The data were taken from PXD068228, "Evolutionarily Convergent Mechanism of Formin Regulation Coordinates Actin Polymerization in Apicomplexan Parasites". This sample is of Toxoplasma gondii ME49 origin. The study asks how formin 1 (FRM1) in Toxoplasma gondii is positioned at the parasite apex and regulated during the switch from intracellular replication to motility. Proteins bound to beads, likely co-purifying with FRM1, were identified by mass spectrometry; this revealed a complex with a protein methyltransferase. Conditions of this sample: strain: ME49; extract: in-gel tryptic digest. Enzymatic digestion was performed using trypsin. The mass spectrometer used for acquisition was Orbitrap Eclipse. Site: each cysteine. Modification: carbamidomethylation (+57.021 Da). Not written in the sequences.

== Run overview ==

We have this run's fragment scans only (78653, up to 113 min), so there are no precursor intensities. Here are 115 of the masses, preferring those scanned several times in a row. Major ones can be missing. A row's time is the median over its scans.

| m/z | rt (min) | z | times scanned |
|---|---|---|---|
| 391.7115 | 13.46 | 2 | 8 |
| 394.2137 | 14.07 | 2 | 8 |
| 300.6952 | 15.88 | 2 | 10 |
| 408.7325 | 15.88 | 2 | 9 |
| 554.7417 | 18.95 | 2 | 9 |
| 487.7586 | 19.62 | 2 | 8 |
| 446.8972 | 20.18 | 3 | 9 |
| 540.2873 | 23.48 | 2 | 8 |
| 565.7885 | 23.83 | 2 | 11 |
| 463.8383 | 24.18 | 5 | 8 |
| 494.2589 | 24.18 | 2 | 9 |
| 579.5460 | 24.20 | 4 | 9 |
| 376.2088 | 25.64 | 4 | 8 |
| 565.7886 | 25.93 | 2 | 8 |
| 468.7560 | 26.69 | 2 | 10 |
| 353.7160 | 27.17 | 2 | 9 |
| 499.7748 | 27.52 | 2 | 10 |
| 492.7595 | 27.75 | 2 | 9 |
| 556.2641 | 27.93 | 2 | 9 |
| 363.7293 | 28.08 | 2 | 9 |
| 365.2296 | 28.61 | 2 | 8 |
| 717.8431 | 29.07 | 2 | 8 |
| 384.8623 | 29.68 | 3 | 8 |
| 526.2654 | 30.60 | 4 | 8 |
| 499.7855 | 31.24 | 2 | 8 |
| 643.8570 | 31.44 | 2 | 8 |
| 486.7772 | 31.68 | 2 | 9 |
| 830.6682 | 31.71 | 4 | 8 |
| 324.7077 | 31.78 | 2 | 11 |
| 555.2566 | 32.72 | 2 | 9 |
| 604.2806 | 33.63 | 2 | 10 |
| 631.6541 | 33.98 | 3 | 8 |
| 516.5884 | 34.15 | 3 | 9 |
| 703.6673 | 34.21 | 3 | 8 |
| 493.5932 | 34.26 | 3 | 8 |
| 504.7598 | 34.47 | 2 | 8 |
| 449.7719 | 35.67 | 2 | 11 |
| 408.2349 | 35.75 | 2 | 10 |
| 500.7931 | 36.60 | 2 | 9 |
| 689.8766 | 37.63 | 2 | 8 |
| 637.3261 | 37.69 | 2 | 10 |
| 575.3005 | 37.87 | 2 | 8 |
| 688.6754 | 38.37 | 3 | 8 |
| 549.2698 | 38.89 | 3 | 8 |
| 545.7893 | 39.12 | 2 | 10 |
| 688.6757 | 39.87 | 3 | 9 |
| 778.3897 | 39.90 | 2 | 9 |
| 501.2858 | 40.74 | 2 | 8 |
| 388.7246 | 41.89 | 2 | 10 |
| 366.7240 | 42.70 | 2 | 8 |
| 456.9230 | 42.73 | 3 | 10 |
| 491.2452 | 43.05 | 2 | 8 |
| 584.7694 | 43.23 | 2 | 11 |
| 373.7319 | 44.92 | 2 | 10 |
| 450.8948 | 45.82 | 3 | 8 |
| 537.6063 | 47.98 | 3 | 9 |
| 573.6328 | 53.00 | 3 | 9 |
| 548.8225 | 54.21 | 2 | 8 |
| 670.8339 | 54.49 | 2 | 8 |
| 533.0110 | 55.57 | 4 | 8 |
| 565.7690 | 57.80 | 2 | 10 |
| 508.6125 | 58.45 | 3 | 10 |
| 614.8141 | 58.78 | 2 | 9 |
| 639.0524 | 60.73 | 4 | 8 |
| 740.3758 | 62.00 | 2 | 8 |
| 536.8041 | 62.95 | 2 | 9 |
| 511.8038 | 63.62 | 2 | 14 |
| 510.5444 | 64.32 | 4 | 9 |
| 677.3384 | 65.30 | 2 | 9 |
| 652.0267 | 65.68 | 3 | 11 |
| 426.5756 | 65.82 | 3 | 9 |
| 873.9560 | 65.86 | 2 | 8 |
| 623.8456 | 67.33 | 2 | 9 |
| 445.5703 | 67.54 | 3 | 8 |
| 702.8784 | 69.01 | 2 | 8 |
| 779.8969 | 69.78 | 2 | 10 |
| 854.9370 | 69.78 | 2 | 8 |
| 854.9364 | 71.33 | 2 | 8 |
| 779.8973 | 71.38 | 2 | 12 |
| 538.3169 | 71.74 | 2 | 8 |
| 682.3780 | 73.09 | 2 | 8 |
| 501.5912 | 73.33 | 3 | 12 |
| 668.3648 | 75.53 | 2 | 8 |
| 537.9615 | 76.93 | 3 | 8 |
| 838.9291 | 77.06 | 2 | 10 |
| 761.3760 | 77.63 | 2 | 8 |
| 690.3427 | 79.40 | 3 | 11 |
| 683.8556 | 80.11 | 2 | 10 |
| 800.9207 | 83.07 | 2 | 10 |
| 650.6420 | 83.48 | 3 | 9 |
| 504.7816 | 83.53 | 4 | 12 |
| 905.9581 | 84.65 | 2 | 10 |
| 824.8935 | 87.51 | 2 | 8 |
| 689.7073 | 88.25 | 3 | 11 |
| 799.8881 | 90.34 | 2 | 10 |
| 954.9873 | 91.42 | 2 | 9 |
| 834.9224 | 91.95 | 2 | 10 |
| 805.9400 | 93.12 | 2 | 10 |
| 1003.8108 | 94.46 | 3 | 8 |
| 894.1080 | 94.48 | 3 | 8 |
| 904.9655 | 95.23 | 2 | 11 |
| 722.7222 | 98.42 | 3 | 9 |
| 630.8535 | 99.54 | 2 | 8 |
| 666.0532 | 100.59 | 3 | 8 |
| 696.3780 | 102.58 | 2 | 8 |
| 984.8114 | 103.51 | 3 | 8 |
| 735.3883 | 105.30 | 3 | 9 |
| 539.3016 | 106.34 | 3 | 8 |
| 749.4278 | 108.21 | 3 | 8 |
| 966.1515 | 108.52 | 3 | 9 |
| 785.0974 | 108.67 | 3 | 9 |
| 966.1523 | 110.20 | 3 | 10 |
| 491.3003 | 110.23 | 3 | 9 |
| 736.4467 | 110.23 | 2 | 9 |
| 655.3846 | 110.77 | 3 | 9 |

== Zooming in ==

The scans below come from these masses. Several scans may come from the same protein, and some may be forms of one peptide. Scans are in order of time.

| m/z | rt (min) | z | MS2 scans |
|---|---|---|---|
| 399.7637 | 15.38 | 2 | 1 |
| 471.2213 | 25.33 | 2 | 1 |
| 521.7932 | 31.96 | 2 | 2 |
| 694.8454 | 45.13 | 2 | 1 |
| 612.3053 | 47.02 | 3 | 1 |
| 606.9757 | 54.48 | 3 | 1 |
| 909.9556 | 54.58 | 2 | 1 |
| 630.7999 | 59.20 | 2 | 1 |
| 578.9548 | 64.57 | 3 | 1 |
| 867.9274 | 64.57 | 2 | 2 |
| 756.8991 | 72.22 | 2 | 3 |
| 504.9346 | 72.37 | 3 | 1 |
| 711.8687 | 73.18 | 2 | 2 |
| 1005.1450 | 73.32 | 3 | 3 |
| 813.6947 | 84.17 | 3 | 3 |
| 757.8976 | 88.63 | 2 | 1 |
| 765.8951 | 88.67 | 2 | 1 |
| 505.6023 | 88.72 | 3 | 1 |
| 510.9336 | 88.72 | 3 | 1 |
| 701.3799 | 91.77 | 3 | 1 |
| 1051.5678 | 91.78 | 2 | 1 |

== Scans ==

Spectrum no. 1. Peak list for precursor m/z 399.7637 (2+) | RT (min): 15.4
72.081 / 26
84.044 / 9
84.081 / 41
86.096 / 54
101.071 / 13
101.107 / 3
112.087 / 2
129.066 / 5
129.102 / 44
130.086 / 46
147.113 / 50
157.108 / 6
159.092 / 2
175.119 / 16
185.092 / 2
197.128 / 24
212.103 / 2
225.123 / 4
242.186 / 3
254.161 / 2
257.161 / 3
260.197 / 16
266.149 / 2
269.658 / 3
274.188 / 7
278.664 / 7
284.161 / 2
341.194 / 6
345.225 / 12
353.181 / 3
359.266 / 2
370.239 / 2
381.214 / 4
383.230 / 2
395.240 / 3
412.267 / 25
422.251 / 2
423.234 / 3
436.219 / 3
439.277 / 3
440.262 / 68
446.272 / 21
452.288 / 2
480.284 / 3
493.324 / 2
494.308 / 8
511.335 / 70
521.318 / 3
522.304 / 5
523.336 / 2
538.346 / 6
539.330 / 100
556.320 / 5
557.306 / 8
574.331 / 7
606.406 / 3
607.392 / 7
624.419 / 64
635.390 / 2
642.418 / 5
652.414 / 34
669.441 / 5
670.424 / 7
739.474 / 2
Assignments:
147.113,y1
260.197,y2
359.266,y3
642.418,y6
254.161,b2
341.194,b3
440.262,b4
539.330,b5
652.414,b6
129.102,y1-H2O
130.086,y1-NH3
242.186,y2-H2O
422.251,b4-H2O
423.234,b4-NH3
521.318,b5-H2O
522.304,b5-NH3
635.390,b6-NH3
412.267,a4
511.335,a5
624.419,a6
185.092,internal-PS
266.149,internal-PSV-H2O
284.161,internal-PSV
383.230,internal-PSVV
72.081,immonium V
84.081,immonium K-NH3
86.096,immonium L/I
101.107,immonium K
112.087,immonium R-NH3
Possible sequences: {"RPSVVLK": "confident"}

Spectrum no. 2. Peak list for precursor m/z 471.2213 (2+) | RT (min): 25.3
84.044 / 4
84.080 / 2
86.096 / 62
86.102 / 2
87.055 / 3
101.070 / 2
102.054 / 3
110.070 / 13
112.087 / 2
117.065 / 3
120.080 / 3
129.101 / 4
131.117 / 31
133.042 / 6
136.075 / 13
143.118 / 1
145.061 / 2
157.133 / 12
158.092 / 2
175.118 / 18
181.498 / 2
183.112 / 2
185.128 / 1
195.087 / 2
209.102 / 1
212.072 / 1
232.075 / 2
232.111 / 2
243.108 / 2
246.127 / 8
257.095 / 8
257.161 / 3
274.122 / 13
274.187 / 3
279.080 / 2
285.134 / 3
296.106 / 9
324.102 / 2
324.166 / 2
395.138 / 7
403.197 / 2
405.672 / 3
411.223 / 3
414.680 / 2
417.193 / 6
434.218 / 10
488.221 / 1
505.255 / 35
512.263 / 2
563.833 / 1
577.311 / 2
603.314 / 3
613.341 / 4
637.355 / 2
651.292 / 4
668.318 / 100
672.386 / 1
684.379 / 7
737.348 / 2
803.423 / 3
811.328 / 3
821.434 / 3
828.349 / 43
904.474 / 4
Assignments:
175.118,y1
274.187,y2
434.218,y3
505.255,y4
668.318,y5
828.349,y6
414.680,y6++
274.122,b2
158.092,y1-NH3
257.161,y2-NH3
417.193,y3-NH3
651.292,y5-NH3
811.328,y6-NH3
246.127,a2
232.075,internal-AC
296.106,internal-CY-CO
324.102,internal-CY
395.138,internal-CYA
86.096,immonium L/I
112.087,immonium R-NH3
133.042,immonium C(cam)
136.075,immonium Y
Possible sequences: {"LCYACVR": "confident"}

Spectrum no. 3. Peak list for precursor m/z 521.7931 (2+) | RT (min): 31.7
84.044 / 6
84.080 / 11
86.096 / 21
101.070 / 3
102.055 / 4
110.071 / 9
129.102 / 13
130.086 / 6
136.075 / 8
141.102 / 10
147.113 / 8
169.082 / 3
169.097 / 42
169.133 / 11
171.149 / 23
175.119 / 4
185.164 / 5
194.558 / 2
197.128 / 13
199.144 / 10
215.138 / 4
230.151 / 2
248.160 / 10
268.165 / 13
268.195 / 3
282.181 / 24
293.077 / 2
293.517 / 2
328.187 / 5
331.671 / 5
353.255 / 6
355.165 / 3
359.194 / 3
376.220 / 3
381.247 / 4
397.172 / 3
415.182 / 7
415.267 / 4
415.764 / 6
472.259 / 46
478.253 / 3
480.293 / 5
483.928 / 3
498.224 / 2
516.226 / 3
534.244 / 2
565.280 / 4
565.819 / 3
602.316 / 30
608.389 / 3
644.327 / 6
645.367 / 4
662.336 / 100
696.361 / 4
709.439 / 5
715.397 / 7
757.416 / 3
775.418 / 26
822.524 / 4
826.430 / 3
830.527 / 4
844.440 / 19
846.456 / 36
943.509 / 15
Assignments:
147.113,y1
248.160,y2
478.253,y4
565.280,y5
662.336,y6
331.671,y6++
775.418,y7
846.456,y8
943.509,y9
472.259,y9++
197.128,b2
268.165,b3
381.247,b4
129.102,y1-H2O
130.086,y1-NH3
230.151,y2-H2O
359.194,y3-H2O
644.327,y6-H2O
757.416,y7-H2O
169.133,a2
353.255,a4
141.102,internal-PA-CO
169.097,internal-PA
282.181,internal-PAL
415.182,internal-PSTE
516.226,internal-PSTET
84.044,immonium E-H2O
84.080,immonium K-NH3
86.096,immonium L/I
102.055,immonium E
Possible sequences: {"VPALPSTETK": "confident"}

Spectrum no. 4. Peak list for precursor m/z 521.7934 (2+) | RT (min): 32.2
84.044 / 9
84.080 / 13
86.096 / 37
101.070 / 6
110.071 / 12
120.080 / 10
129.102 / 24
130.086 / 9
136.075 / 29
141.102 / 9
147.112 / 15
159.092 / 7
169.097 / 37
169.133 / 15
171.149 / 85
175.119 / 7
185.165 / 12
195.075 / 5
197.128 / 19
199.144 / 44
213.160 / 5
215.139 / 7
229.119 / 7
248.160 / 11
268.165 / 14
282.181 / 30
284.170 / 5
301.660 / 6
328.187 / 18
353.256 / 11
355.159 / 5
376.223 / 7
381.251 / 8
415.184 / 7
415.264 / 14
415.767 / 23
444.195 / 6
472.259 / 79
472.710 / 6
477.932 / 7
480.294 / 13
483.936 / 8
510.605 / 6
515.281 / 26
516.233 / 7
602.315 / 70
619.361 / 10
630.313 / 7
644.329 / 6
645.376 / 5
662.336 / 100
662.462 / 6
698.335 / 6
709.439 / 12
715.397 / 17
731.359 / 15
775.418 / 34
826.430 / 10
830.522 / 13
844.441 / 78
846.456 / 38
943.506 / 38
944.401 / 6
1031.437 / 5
Same precursor as scan 3 and at about the same time. Shared peaks include that scan's b4, y1, y2, y6, y7, y8, y9 and y9++.
Assignments:
147.112,y1
248.160,y2
662.336,y6
775.418,y7
846.456,y8
943.506,y9
472.259,y9++
197.128,b2
268.165,b3
381.251,b4
129.102,y1-H2O
130.086,y1-NH3
644.329,y6-H2O
169.133,a2
353.256,a4
282.181,internal-PAL
415.184,internal-PSTE
516.233,internal-PSTET
84.044,immonium E-H2O
84.080,immonium K-NH3
86.096,immonium L/I
Possible sequences: {"VPALPSTETK": "confident"}

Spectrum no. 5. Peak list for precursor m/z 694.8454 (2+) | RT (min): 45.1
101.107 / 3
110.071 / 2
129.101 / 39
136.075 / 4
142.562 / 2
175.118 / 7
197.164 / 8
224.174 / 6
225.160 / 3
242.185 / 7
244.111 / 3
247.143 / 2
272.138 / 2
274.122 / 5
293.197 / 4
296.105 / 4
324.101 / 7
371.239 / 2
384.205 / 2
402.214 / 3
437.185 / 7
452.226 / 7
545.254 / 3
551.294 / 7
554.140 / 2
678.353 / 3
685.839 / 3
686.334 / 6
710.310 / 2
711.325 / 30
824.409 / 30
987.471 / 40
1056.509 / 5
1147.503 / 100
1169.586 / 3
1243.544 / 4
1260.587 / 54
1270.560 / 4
Assignments:
175.118,y1
452.226,y3
551.294,y4
711.325,y5
824.409,y6
987.471,y7
1147.503,y8
1260.587,y9
242.185,b2
402.214,b3
272.138,y2-NH3
224.174,b2-H2O
225.160,b2-NH3
384.205,b3-H2O
101.107,a1
685.839,precursor-H2O++
686.334,precursor-NH3++
274.122,internal-LC
296.105,internal-CY-CO
324.101,internal-CY
437.185,internal-LCY
136.075,immonium Y
Possible sequences: {"KLCYLCVYNR": "confident"}

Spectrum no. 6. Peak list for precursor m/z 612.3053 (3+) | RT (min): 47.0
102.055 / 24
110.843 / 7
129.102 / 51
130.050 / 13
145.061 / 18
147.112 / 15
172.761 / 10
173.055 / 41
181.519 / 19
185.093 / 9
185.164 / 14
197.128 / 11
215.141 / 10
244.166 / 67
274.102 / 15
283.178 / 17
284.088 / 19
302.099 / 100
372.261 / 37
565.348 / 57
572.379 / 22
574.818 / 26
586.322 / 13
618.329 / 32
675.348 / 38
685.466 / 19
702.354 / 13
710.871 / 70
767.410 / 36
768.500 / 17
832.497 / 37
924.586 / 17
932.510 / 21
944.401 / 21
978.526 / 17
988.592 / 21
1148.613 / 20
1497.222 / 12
Assignments:
147.112,y1
244.166,y2
372.261,y3
572.379,y5
685.466,y6
832.497,y7
988.592,y9
1148.613,y10
574.818,y10++
618.329,y11++
675.348,y12++
710.871,y13++
767.410,y14++
173.055,b2
302.099,b3
129.102,y1-H2O
768.500,y7-CH4SO
924.586,y9-CH4SO
702.354,y13-NH3++
284.088,b3-H2O
145.061,a2
274.102,a3
197.128,internal-IT-H2O
215.141,internal-IT
102.055,immonium E
Possible sequences: {"DGEIANSCGVM[Oxidation]ITVKPK": "confident"}

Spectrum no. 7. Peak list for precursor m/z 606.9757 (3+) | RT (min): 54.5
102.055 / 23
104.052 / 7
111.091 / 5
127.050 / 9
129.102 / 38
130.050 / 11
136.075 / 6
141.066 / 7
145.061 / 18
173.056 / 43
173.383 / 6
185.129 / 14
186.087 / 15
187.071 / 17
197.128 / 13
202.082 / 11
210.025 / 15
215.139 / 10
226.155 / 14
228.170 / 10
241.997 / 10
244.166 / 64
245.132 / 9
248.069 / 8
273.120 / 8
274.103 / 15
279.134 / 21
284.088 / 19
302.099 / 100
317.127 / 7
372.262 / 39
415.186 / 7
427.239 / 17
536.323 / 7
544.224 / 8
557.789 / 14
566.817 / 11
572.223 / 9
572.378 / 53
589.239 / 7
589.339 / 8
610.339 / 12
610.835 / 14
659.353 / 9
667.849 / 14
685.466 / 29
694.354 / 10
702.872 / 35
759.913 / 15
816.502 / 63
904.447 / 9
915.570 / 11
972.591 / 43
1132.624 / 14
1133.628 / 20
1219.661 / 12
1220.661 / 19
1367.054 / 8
Against scan 6, the neutral mass is about 15.99 Da lighter. The peaks in common include scan 6's b2, b3, y2, y3, y5 and y6. Shifted by that mass, divided by the ion's charge: that scan's y7 to 816.502, y9 to 972.591, y10 to 1132.624, y10++ to 566.817, y11++ to 610.339.
Assignments:
244.166,y2
372.262,y3
572.378,y5
685.466,y6
816.502,y7
915.570,y8
972.591,y9
1132.624,y10
566.817,y10++
1219.661,y11
610.339,y11++
702.872,y13++
173.056,b2
302.099,b3
415.186,b4
129.102,y1-H2O
226.155,y2-H2O
694.354,y13-NH3++
284.088,b3-H2O
145.061,a2
274.103,a3
185.129,internal-IA
186.087,internal-AN
187.071,internal-GE
197.128,internal-IT-H2O
202.082,internal-NS
215.139,internal-IT
228.170,internal-VK
245.132,internal-MI
248.069,internal-SC
273.120,internal-ANS
317.127,internal-CGV
102.055,immonium E
104.052,immonium M
610.835,y11++ M+1
Possible sequences: {"DGEIANSCGVMITVKPK": "confident"}

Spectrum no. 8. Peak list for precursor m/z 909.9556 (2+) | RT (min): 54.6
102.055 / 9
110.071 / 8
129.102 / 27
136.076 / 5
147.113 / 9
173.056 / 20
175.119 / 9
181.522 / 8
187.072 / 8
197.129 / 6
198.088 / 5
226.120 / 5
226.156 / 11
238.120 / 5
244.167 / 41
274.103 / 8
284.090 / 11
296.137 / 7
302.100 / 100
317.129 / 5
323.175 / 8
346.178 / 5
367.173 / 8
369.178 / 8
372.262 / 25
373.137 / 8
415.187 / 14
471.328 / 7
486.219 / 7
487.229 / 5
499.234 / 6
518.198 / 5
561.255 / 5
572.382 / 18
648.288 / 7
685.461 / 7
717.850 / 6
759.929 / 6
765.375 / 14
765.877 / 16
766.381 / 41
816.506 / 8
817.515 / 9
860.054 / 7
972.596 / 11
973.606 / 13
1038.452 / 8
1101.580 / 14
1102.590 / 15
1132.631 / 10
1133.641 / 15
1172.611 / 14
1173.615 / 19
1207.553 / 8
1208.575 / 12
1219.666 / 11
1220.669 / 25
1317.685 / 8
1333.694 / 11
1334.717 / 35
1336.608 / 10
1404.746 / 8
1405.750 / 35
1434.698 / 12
The same neutral mass as scan 7, at another charge and at about the same time. The peaks in common include that scan's y2, y3, y5, y6, y7, y9, y10 and y11.
Assignments:
147.113,y1
244.167,y2
372.262,y3
471.328,y4
572.382,y5
685.461,y6
816.506,y7
972.596,y9
1132.631,y10
1219.666,y11
1333.694,y12
1404.746,y13
173.056,b2
302.100,b3
415.187,b4
486.219,b5
129.102,y1-H2O
226.156,y2-H2O
284.090,b3-H2O
274.103,a3
317.129,internal-CGV
102.055,immonium E
973.606,y9 M+1
Possible sequences: {"DGEIANSCGVMITVKPK": "confident"}

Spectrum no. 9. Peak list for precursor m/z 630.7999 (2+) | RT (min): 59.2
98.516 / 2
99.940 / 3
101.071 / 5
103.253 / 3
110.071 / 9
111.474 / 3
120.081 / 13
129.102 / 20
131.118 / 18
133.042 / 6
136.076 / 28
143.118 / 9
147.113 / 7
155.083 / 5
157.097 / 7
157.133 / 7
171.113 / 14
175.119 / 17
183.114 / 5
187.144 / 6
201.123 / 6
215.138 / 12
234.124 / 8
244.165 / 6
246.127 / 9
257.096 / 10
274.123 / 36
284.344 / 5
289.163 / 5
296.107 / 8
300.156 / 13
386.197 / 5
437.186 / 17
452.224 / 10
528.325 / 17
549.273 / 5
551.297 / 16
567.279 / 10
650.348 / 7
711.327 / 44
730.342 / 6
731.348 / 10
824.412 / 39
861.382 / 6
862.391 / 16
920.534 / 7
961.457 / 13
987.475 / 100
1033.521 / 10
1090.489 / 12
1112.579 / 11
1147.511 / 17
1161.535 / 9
Relative to scan 5, this peptide measures about 128.09 Da lighter. Recurring here: scan 5's y1, y3, y4, y5, y6, y7 and y8. Moved by the same mass: that scan's b3 to 274.123 (b2 here).
Assignments:
175.119,y1
289.163,y2
452.224,y3
551.297,y4
711.327,y5
824.412,y6
987.475,y7
1147.511,y8
274.123,b2
437.186,b3
246.127,a2
133.042,immonium C(cam)
136.076,immonium Y
Possible sequences: {"LCYLCVYNR": "confident"}

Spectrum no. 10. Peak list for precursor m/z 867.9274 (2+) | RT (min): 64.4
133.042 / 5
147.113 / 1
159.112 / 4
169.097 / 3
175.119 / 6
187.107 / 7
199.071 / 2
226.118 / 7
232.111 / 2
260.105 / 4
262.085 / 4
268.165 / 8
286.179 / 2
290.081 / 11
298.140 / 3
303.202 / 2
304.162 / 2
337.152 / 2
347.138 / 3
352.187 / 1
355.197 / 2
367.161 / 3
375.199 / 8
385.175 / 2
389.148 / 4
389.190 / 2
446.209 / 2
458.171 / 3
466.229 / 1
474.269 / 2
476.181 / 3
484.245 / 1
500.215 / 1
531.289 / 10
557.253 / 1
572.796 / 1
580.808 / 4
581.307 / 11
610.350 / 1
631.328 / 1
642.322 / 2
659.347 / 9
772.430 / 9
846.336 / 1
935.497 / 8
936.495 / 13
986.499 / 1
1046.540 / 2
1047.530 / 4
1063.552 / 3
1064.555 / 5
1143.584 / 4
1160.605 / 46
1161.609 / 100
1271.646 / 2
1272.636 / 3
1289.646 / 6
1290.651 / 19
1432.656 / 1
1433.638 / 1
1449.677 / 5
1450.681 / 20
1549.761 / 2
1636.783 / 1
Assignments:
175.119,y1
304.162,y2
375.199,y3
474.269,y4
531.289,y5
659.347,y6
772.430,y7
935.497,y8
1063.552,y9
1160.605,y10
580.808,y10++
1289.646,y11
1449.677,y12
187.107,b2
286.179,b3
446.209,b4
642.322,y6-NH3
1143.584,y10-NH3
1271.646,y11-H2O
1432.656,y12-NH3
169.097,b2-H2O
268.165,b3-H2O
159.112,a2
347.138,internal-SVC
389.148,internal-VCE
476.181,internal-SVCE
133.042,immonium C(cam)
Possible sequences: {"VSVCEPQYLQGVAER": "confident"}

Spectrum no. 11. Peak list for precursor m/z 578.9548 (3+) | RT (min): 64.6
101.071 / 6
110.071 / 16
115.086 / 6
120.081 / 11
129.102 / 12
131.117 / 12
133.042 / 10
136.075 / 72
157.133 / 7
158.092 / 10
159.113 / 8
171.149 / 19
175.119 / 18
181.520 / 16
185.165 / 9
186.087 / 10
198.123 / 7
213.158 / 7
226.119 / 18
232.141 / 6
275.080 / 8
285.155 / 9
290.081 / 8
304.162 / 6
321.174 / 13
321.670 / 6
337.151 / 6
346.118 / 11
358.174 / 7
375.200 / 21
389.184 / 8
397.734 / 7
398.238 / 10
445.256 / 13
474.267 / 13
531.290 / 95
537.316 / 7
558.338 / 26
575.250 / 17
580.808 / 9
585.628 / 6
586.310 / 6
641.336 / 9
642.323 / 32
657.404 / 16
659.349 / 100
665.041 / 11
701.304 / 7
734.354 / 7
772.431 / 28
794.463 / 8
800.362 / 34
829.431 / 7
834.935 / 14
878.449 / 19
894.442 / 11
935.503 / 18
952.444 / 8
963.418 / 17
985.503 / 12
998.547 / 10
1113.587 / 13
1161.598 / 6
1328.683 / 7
Same neutral mass as scan 10, in a different charge state and at about the same time. Recurring here: that scan's y2, y3, y4, y5, y6, y7, y8 and y10++.
Assignments:
175.119,y1
304.162,y2
375.200,y3
474.267,y4
531.290,y5
659.349,y6
772.431,y7
935.503,y8
580.808,y10++
575.250,b5
800.362,b7
963.418,b8
158.092,y1-NH3
358.174,y3-NH3
641.336,y6-H2O
642.323,y6-NH3
321.174,y6-H2O++
159.113,a2
186.087,internal-QG
198.123,internal-PQ-CO
226.119,internal-PQ
285.155,internal-QGV
290.081,internal-CE
389.184,internal-PQY
398.238,internal-LQGV
101.071,immonium Q
133.042,immonium C(cam)
136.075,immonium Y
Possible sequences: {"VSVCEPQYLQGVAER": "confident"}

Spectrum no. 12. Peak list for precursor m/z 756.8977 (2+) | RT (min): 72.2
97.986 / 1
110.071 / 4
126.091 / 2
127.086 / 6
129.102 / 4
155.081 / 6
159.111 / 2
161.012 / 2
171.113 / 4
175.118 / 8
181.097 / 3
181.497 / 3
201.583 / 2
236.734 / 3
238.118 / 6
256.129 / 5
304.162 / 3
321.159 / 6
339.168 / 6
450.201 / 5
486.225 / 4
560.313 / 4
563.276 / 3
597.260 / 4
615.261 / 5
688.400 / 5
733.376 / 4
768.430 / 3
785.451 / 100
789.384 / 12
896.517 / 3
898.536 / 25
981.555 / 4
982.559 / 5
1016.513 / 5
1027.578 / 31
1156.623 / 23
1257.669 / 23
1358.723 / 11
Assignments:
175.118,y1
304.162,y2
688.400,y6
785.451,y7
898.536,y8
1027.578,y9
1156.623,y10
1257.669,y11
1358.723,y12
155.081,b2
256.129,b3
486.225,b5
615.261,b6
768.430,y7-NH3
238.118,b3-H2O
339.168,b4-H2O
127.086,a2
Possible sequences: {"GPTTEEIPSALLER": "confident"}

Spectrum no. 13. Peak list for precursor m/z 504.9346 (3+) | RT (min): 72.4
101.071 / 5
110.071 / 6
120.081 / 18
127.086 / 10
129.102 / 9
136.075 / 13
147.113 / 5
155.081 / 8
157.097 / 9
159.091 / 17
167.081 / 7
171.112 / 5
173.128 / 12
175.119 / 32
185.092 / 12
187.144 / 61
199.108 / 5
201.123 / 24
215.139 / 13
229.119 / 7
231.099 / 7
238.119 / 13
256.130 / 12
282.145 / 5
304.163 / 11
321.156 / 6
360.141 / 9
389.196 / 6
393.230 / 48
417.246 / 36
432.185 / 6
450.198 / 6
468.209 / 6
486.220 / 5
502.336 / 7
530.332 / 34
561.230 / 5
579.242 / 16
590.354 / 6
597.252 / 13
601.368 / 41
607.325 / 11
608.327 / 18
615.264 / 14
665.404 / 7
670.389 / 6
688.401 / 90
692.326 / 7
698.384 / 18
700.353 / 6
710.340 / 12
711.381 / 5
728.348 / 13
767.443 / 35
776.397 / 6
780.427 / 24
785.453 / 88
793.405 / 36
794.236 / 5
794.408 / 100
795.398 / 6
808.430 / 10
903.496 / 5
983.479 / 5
The same neutral mass as scan 12, at another charge and at about the same time. The peaks in common include that scan's b2, b3, b5, b6, y1, y2, y6 and y7.
Assignments:
175.119,y1
304.163,y2
417.246,y3
530.332,y4
601.368,y5
688.401,y6
785.453,y7
393.230,y7++
155.081,b2
256.130,b3
486.220,b5
615.264,b6
728.348,b7
983.479,b10
670.389,y6-H2O
767.443,y7-H2O
238.119,b3-H2O
468.209,b5-H2O
597.252,b6-H2O
710.340,b7-H2O
127.086,a2
700.353,a7
157.097,internal-PS-CO
167.081,internal-PS-H2O
171.112,internal-PT-CO
185.092,internal-PS
199.108,internal-PT
231.099,internal-TE
360.141,internal-TEE
Possible sequences: {"GPTTEEIPSALLER": "confident"}

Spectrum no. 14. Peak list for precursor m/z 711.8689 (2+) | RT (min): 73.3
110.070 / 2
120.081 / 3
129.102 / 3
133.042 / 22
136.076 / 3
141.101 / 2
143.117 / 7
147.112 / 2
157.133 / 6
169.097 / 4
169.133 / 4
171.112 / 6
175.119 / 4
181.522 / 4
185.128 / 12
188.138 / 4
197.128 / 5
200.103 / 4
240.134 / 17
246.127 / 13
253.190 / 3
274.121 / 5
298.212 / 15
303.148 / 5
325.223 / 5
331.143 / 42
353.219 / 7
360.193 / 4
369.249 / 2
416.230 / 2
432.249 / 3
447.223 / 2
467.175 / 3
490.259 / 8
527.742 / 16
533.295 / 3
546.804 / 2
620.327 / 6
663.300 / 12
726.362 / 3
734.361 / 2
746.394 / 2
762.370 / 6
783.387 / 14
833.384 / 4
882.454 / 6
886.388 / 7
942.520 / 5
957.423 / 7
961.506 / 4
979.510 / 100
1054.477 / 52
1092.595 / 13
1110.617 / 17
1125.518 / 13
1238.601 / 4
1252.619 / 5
Assignments:
147.112,y1
432.249,y4
533.295,y5
620.327,y6
783.387,y7
882.454,y8
979.510,y9
490.259,y9++
1092.595,y10
546.804,y10++
1252.619,y11
171.112,b2
331.143,b3
129.102,y1-H2O
961.506,y9-H2O
143.117,a2
303.148,a3
169.133,internal-PV-CO
197.128,internal-PV
246.127,internal-LC-CO
274.121,internal-LC
360.193,internal-PVY
447.223,internal-PVYS
467.175,internal-YSTD
663.300,internal-PVYSTD
133.042,immonium C(cam)
136.076,immonium Y
Possible sequences: {"GLCLPVYSTDVAK": "confident"}

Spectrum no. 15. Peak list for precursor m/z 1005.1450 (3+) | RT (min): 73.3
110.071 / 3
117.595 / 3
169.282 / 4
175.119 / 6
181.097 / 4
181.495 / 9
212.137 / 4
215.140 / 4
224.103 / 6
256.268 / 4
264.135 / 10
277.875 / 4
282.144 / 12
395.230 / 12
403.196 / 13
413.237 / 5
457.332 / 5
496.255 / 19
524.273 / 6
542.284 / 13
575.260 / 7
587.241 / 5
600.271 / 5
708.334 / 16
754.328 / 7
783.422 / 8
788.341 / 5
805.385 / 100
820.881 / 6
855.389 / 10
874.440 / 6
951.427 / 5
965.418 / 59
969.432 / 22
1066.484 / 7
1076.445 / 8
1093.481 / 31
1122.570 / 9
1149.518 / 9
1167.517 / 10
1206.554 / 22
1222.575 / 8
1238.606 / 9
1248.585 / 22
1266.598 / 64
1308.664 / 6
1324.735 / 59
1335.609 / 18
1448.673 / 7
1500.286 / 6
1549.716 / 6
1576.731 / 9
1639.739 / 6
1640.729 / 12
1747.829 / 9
Assignments:
175.119,y1
496.255,y4
708.334,y6
805.385,y7
403.196,y7++
965.418,y8
1093.481,y9
1206.554,y10
1335.609,y11
1448.673,y12
1549.716,y13
1747.829,y15
754.328,b7
855.389,b8
969.432,b9
1066.484,b10
1167.517,b11
1266.598,b12
1076.445,y9-NH3
951.427,b9-H2O
1149.518,b11-H2O
575.260,b11-H2O++
1248.585,b12-H2O
1238.606,a12
215.140,internal-TL
395.230,internal-PTVP
413.237,internal-PTTL
542.284,internal-PTTLE
110.071,immonium H
Possible sequences: {"TSEEGIHTNPTVPTTLELQCPPDYSAR": "confident"}

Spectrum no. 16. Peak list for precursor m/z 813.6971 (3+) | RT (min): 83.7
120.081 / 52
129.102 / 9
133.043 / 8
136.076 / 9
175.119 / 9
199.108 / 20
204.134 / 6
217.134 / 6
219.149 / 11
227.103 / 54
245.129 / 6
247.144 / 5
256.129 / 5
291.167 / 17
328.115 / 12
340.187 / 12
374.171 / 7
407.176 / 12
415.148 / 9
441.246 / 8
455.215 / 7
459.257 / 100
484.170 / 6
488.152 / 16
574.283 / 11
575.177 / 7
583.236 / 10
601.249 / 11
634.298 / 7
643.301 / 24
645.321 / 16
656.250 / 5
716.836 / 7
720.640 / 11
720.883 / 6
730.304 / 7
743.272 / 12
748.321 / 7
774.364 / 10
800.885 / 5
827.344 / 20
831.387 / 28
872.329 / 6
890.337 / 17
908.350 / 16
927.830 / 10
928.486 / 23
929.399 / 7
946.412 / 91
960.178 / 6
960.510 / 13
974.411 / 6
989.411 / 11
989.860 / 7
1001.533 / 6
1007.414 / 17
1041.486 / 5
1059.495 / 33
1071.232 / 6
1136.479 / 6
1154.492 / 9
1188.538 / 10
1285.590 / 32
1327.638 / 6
Assignments:
204.134,y2
291.167,y3
459.257,y5
574.283,y6
645.321,y7
774.364,y8
831.387,y9
946.412,y10
1059.495,y11
1188.538,y12
1285.590,y13
643.301,y13++
716.836,y14++
247.144,b2
407.176,b3
908.350,b8
1007.414,b9
1154.492,b10
129.102,y1-H2O
441.246,y5-H2O
1041.486,y11-H2O
634.298,y13-H2O++
800.885,y16-H2O++
601.249,b5-H2O
890.337,b8-H2O
989.411,b9-H2O
1136.479,b10-H2O
219.149,a2
199.108,internal-PE-CO
217.134,internal-FP-CO
227.103,internal-PE
245.129,internal-FP
256.129,internal-PAS
328.115,internal-PDD
340.187,internal-PEI
374.171,internal-FPE
415.148,internal-PDDS
455.215,internal-PEID
120.081,immonium F
133.043,immonium C(cam)
Possible sequences: {"FVCPDDSSVFPEIDGEADPASGK": "confident"}

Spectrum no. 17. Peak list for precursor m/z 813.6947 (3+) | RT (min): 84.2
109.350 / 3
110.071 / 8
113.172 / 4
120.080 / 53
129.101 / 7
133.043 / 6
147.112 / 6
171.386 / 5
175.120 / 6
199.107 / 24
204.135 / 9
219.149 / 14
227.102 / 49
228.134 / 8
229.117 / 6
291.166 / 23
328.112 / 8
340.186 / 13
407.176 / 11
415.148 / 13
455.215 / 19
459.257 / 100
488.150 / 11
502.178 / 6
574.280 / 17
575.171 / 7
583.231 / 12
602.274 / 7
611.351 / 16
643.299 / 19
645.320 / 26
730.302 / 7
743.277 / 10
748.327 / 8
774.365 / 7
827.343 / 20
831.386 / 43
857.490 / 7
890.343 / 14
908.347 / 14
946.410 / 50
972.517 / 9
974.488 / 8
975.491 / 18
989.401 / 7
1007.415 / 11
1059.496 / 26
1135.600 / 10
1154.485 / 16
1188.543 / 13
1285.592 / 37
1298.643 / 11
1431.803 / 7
The same precursor as scan 16 and at about the same time. Shared peaks include that scan's y7, y8, y9, y10, y11, y12, y13 and y13++.
Assignments:
147.112,y1
204.135,y2
291.166,y3
459.257,y5
574.280,y6
645.320,y7
774.365,y8
831.386,y9
946.410,y10
1059.496,y11
1188.543,y12
1285.592,y13
643.299,y13++
407.176,b3
908.347,b8
1007.415,b9
1154.485,b10
129.101,y1-H2O
890.343,b8-H2O
989.401,b9-H2O
219.149,a2
199.107,internal-PE-CO
227.102,internal-PE
229.117,internal-ID
328.112,internal-PDD
340.186,internal-PEI
415.148,internal-PDDS
455.215,internal-PEID
502.178,internal-PDDSS
120.080,immonium F
133.043,immonium C(cam)
Possible sequences: {"FVCPDDSSVFPEIDGEADPASGK": "confident"}

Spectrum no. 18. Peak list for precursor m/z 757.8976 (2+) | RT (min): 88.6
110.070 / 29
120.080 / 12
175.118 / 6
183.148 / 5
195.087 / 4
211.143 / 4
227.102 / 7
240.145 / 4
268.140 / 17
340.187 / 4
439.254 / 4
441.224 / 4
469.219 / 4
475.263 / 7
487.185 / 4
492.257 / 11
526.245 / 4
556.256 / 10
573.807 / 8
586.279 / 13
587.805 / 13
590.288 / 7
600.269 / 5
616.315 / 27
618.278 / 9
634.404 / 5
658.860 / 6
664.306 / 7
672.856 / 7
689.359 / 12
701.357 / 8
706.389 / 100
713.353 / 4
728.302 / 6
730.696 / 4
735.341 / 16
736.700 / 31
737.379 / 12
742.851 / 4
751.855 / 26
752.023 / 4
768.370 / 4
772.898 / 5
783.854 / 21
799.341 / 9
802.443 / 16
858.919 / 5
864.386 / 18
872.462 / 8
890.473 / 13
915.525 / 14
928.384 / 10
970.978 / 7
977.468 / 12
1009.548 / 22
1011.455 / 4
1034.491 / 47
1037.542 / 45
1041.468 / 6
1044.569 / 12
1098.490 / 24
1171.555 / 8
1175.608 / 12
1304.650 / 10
Assignments:
175.118,y1
475.263,y4
590.288,y5
689.359,y6
802.443,y7
915.525,y8
1044.569,y9
1175.608,y10
1304.650,y11
701.357,y12++
211.143,b2
340.187,b3
600.269,b5
713.353,b6
183.148,a2
Possible sequences: {"LPEMELLVDSVNR": "confident"}

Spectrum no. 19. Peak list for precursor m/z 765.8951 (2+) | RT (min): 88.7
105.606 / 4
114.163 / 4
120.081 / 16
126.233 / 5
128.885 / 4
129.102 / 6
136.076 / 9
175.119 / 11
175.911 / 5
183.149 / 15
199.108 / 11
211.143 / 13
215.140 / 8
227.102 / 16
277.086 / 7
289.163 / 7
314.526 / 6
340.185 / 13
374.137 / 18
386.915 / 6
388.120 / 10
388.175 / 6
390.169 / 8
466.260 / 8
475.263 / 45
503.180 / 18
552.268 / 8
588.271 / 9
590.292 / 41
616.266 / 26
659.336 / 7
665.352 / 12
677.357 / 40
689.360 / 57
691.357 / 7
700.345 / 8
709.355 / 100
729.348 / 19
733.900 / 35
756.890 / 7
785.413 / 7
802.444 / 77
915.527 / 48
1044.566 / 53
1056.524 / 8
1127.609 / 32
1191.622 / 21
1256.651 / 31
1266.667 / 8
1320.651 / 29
Relative to scan 18, the neutral mass is about 15.99 Da heavier. The peaks in common include scan 18's b3, y1, y4, y5, y6, y7, y8 and y9. Moved by the same mass, divided by the ion's charge: that scan's b5 to 616.266, b6 to 729.348, y11 to 1320.651, y12++ to 709.355.
Assignments:
175.119,y1
289.163,y2
475.263,y4
590.292,y5
689.360,y6
802.444,y7
915.527,y8
1044.566,y9
1320.651,y11
709.355,y12++
211.143,b2
340.185,b3
616.266,b5
729.348,b6
1056.524,b9
785.413,y7-NH3
1127.609,y10-CH4SO
1256.651,y11-CH4SO
677.357,y12-CH4SO++
700.345,y12-H2O++
552.268,b5-CH4SO
665.352,b6-CH4SO
183.149,a2
588.271,a5
733.900,precursor-CH4SO++
756.890,precursor-H2O++
199.108,internal-PE-CO
227.102,internal-PE
277.086,internal-EM[Oxidation]
374.137,internal-PEM[Oxidation]
390.169,internal-M[Oxidation]EL
503.180,internal-PEM[Oxidation]E
Possible sequences: {"LPEM[Oxidation]ELLVDSVNR": "confident"}

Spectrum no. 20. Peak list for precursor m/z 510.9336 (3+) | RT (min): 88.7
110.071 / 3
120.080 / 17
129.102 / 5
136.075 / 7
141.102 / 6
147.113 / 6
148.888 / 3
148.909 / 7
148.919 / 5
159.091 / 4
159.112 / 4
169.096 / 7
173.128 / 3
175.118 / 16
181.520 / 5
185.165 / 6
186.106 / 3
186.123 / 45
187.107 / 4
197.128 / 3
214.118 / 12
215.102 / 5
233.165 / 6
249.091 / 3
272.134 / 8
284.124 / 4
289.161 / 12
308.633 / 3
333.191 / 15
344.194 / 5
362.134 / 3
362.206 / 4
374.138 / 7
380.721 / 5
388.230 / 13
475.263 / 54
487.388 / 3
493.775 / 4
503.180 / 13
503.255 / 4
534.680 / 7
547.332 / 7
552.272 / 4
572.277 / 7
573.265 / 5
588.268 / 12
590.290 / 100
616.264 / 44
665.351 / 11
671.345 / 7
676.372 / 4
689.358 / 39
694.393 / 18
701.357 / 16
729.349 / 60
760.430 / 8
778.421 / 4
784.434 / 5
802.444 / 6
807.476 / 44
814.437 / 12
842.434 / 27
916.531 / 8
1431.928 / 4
The same neutral mass as scan 19, at another charge and at about the same time. Shared peaks include scan 19's b5, b6, y1, y2, y4, y5, y6 and y7.
Assignments:
175.118,y1
289.161,y2
388.230,y3
475.263,y4
590.290,y5
689.358,y6
802.444,y7
616.264,b5
729.349,b6
842.434,b7
272.134,y2-NH3
186.106,y3-NH3++
572.277,y5-H2O
573.265,y5-NH3
671.345,y6-H2O
784.434,y7-H2O
665.351,b6-CH4SO
588.268,a5
701.357,a6
814.437,a7
159.112,internal-SV-CO
169.096,internal-SV-H2O
186.123,internal-VN-CO
187.107,internal-SV
214.118,internal-VN
215.102,internal-VD
374.138,internal-PEM[Oxidation]
503.180,internal-PEM[Oxidation]E
503.255,internal-M[Oxidation]ELL
Possible sequences: {"LPEM[Oxidation]ELLVDSVNR": "confident"}

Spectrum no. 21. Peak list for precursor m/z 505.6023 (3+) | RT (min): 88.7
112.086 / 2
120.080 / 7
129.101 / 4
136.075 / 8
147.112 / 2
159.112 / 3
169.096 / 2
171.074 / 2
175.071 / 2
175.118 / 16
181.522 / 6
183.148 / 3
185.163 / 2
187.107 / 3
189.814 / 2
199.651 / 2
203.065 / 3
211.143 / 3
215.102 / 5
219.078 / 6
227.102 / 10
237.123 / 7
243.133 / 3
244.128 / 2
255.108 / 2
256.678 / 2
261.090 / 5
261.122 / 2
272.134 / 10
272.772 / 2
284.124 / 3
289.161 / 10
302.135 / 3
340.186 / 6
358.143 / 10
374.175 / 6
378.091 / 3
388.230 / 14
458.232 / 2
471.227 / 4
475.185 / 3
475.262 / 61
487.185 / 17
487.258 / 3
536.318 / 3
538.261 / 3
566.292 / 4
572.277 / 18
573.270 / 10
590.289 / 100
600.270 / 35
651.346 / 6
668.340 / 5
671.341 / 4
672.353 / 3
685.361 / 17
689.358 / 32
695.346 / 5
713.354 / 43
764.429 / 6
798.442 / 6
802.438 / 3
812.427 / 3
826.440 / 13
The same neutral mass as scan 18, in a different charge state and at about the same time. The peaks in common include that scan's b3, b5, b6, y1, y4, y5, y6 and y7.
Assignments:
175.118,y1
289.161,y2
388.230,y3
475.262,y4
590.289,y5
689.358,y6
802.438,y7
211.143,b2
340.186,b3
471.227,b4
600.270,b5
713.354,b6
826.440,b7
272.134,y2-NH3
458.232,y4-NH3
572.277,y5-H2O
671.341,y6-H2O
695.346,b6-H2O
183.148,a2
685.361,a6
798.442,a7
159.112,internal-SV-CO
169.096,internal-SV-H2O
175.071,internal-DS-CO
187.107,internal-SV
203.065,internal-DS
215.102,internal-VD
227.102,internal-PE
243.133,internal-EL
261.090,internal-EM
284.124,internal-VDS-H2O
302.135,internal-VDS
358.143,internal-PEM
374.175,internal-MEL
487.185,internal-PEME
487.258,internal-MELL
112.086,immonium R-NH3
Possible sequences: {"LPEMELLVDSVNR": "confident"}

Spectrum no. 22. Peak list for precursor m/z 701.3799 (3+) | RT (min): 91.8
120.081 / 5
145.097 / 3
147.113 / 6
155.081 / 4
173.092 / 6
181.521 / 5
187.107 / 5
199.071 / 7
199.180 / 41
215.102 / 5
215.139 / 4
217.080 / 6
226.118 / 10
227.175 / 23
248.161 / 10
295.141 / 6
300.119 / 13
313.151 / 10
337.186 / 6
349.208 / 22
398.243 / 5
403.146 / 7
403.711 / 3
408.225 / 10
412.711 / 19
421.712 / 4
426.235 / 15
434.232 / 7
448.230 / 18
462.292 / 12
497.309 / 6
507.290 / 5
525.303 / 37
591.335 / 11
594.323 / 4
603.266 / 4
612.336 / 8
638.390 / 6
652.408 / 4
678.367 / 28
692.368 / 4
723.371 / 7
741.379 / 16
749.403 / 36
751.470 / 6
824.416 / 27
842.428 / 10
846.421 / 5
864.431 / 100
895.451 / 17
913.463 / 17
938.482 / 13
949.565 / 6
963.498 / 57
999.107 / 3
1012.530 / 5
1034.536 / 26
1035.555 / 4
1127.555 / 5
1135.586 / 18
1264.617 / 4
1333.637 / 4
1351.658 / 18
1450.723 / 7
Assignments:
147.113,y1
248.161,y2
349.208,y3
462.292,y4
591.335,y5
678.367,y6
749.403,y7
864.431,y8
963.498,y9
1034.536,y10
1135.586,y11
1264.617,y12
1351.658,y13
1450.723,y14
938.482,y19++
227.175,b2
652.408,b7
751.470,b8
846.421,y8-H2O
1333.637,y13-H2O
199.180,a2
145.097,internal-TA-CO
155.081,internal-PG
173.092,internal-TA
187.107,internal-VS
199.071,internal-SE-H2O
215.102,internal-VD
215.139,internal-IT
217.080,internal-SE
226.118,internal-PGA
313.151,internal-PGAS
403.146,internal-DASE
426.235,internal-PGASL
525.303,internal-PGASLV
Possible sequences: {"ILPGASLVSETAVDASEITTK": "confident"}

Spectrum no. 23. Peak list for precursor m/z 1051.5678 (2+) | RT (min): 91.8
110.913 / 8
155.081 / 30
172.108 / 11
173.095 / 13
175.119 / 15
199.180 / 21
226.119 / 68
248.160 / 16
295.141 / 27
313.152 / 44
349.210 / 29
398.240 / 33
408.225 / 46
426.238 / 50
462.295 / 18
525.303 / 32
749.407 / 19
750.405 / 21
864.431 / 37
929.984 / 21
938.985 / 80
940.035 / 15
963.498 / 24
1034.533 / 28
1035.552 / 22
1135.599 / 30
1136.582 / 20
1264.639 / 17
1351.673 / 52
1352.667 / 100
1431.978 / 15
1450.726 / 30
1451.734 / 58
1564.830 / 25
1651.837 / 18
Same neutral mass as scan 22, at another charge and at about the same time. Recurring here: scan 22's y7, y8, y9, y10, y11, y12, y13 and y14.
Assignments:
248.160,y2
349.210,y3
462.295,y4
749.407,y7
864.431,y8
963.498,y9
1034.533,y10
1135.599,y11
1264.639,y12
1351.673,y13
1450.726,y14
929.984,y19-NH3++
199.180,a2
226.119,internal-PGA
313.152,internal-PGAS
426.238,internal-PGASL
525.303,internal-PGASLV
Possible sequences: {"ILPGASLVSETAVDASEITTK": "confident"}

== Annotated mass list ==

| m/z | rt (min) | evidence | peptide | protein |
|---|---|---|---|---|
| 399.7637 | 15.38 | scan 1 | RPSVVLK | SRS44 |
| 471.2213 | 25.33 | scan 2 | LCYACVR | SRS44 |
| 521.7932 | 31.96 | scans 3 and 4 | VPALPSTETK | SRS44 |
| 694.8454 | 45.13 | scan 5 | KLCYLCVYNR | SRS44 |
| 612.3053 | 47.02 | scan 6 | DGEIANSCGVM[Oxidation]ITVKPK | SRS44 |
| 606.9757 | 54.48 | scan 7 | DGEIANSCGVMITVKPK | SRS44 |
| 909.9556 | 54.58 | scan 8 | DGEIANSCGVMITVKPK | SRS44 |
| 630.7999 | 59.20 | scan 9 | LCYLCVYNR | SRS44 |
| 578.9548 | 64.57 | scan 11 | VSVCEPQYLQGVAER | SRS44 |
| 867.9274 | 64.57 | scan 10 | VSVCEPQYLQGVAER | SRS44 |
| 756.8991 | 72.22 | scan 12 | GPTTEEIPSALLER | SRS44 |
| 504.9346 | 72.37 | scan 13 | GPTTEEIPSALLER | SRS44 |
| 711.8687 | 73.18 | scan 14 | GLCLPVYSTDVAK | SRS44 |
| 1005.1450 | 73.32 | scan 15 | TSEEGIHTNPTVPTTLELQCPPDYSAR | SRS44 |
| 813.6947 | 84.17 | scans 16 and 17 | FVCPDDSSVFPEIDGEADPASGK | SRS44 |
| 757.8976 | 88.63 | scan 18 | LPEMELLVDSVNR | SRS44 |
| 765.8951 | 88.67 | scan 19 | LPEM[Oxidation]ELLVDSVNR | SRS44 |
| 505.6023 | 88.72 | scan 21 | LPEMELLVDSVNR | SRS44 |
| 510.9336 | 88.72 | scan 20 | LPEM[Oxidation]ELLVDSVNR | SRS44 |
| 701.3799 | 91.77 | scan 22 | ILPGASLVSETAVDASEITTK | SRS44 |
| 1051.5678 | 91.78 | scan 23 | ILPGASLVSETAVDASEITTK | SRS44 |

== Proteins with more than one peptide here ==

- Scans 1, 2, 3, 4, 5, 6, 7, 8, 9, 10, 11, 12, 13, 14, 15, 16, 17, 18, 19, 20, 21, 22 and 23: 13 peptides of SAG-related sequence SRS44 (SRS44, S8EZL1). These scans cover residues 516-530, 619-679, 684-690, 743-763, 777-786, 809-835, 843-855 and 859-881 of its 2451 residues.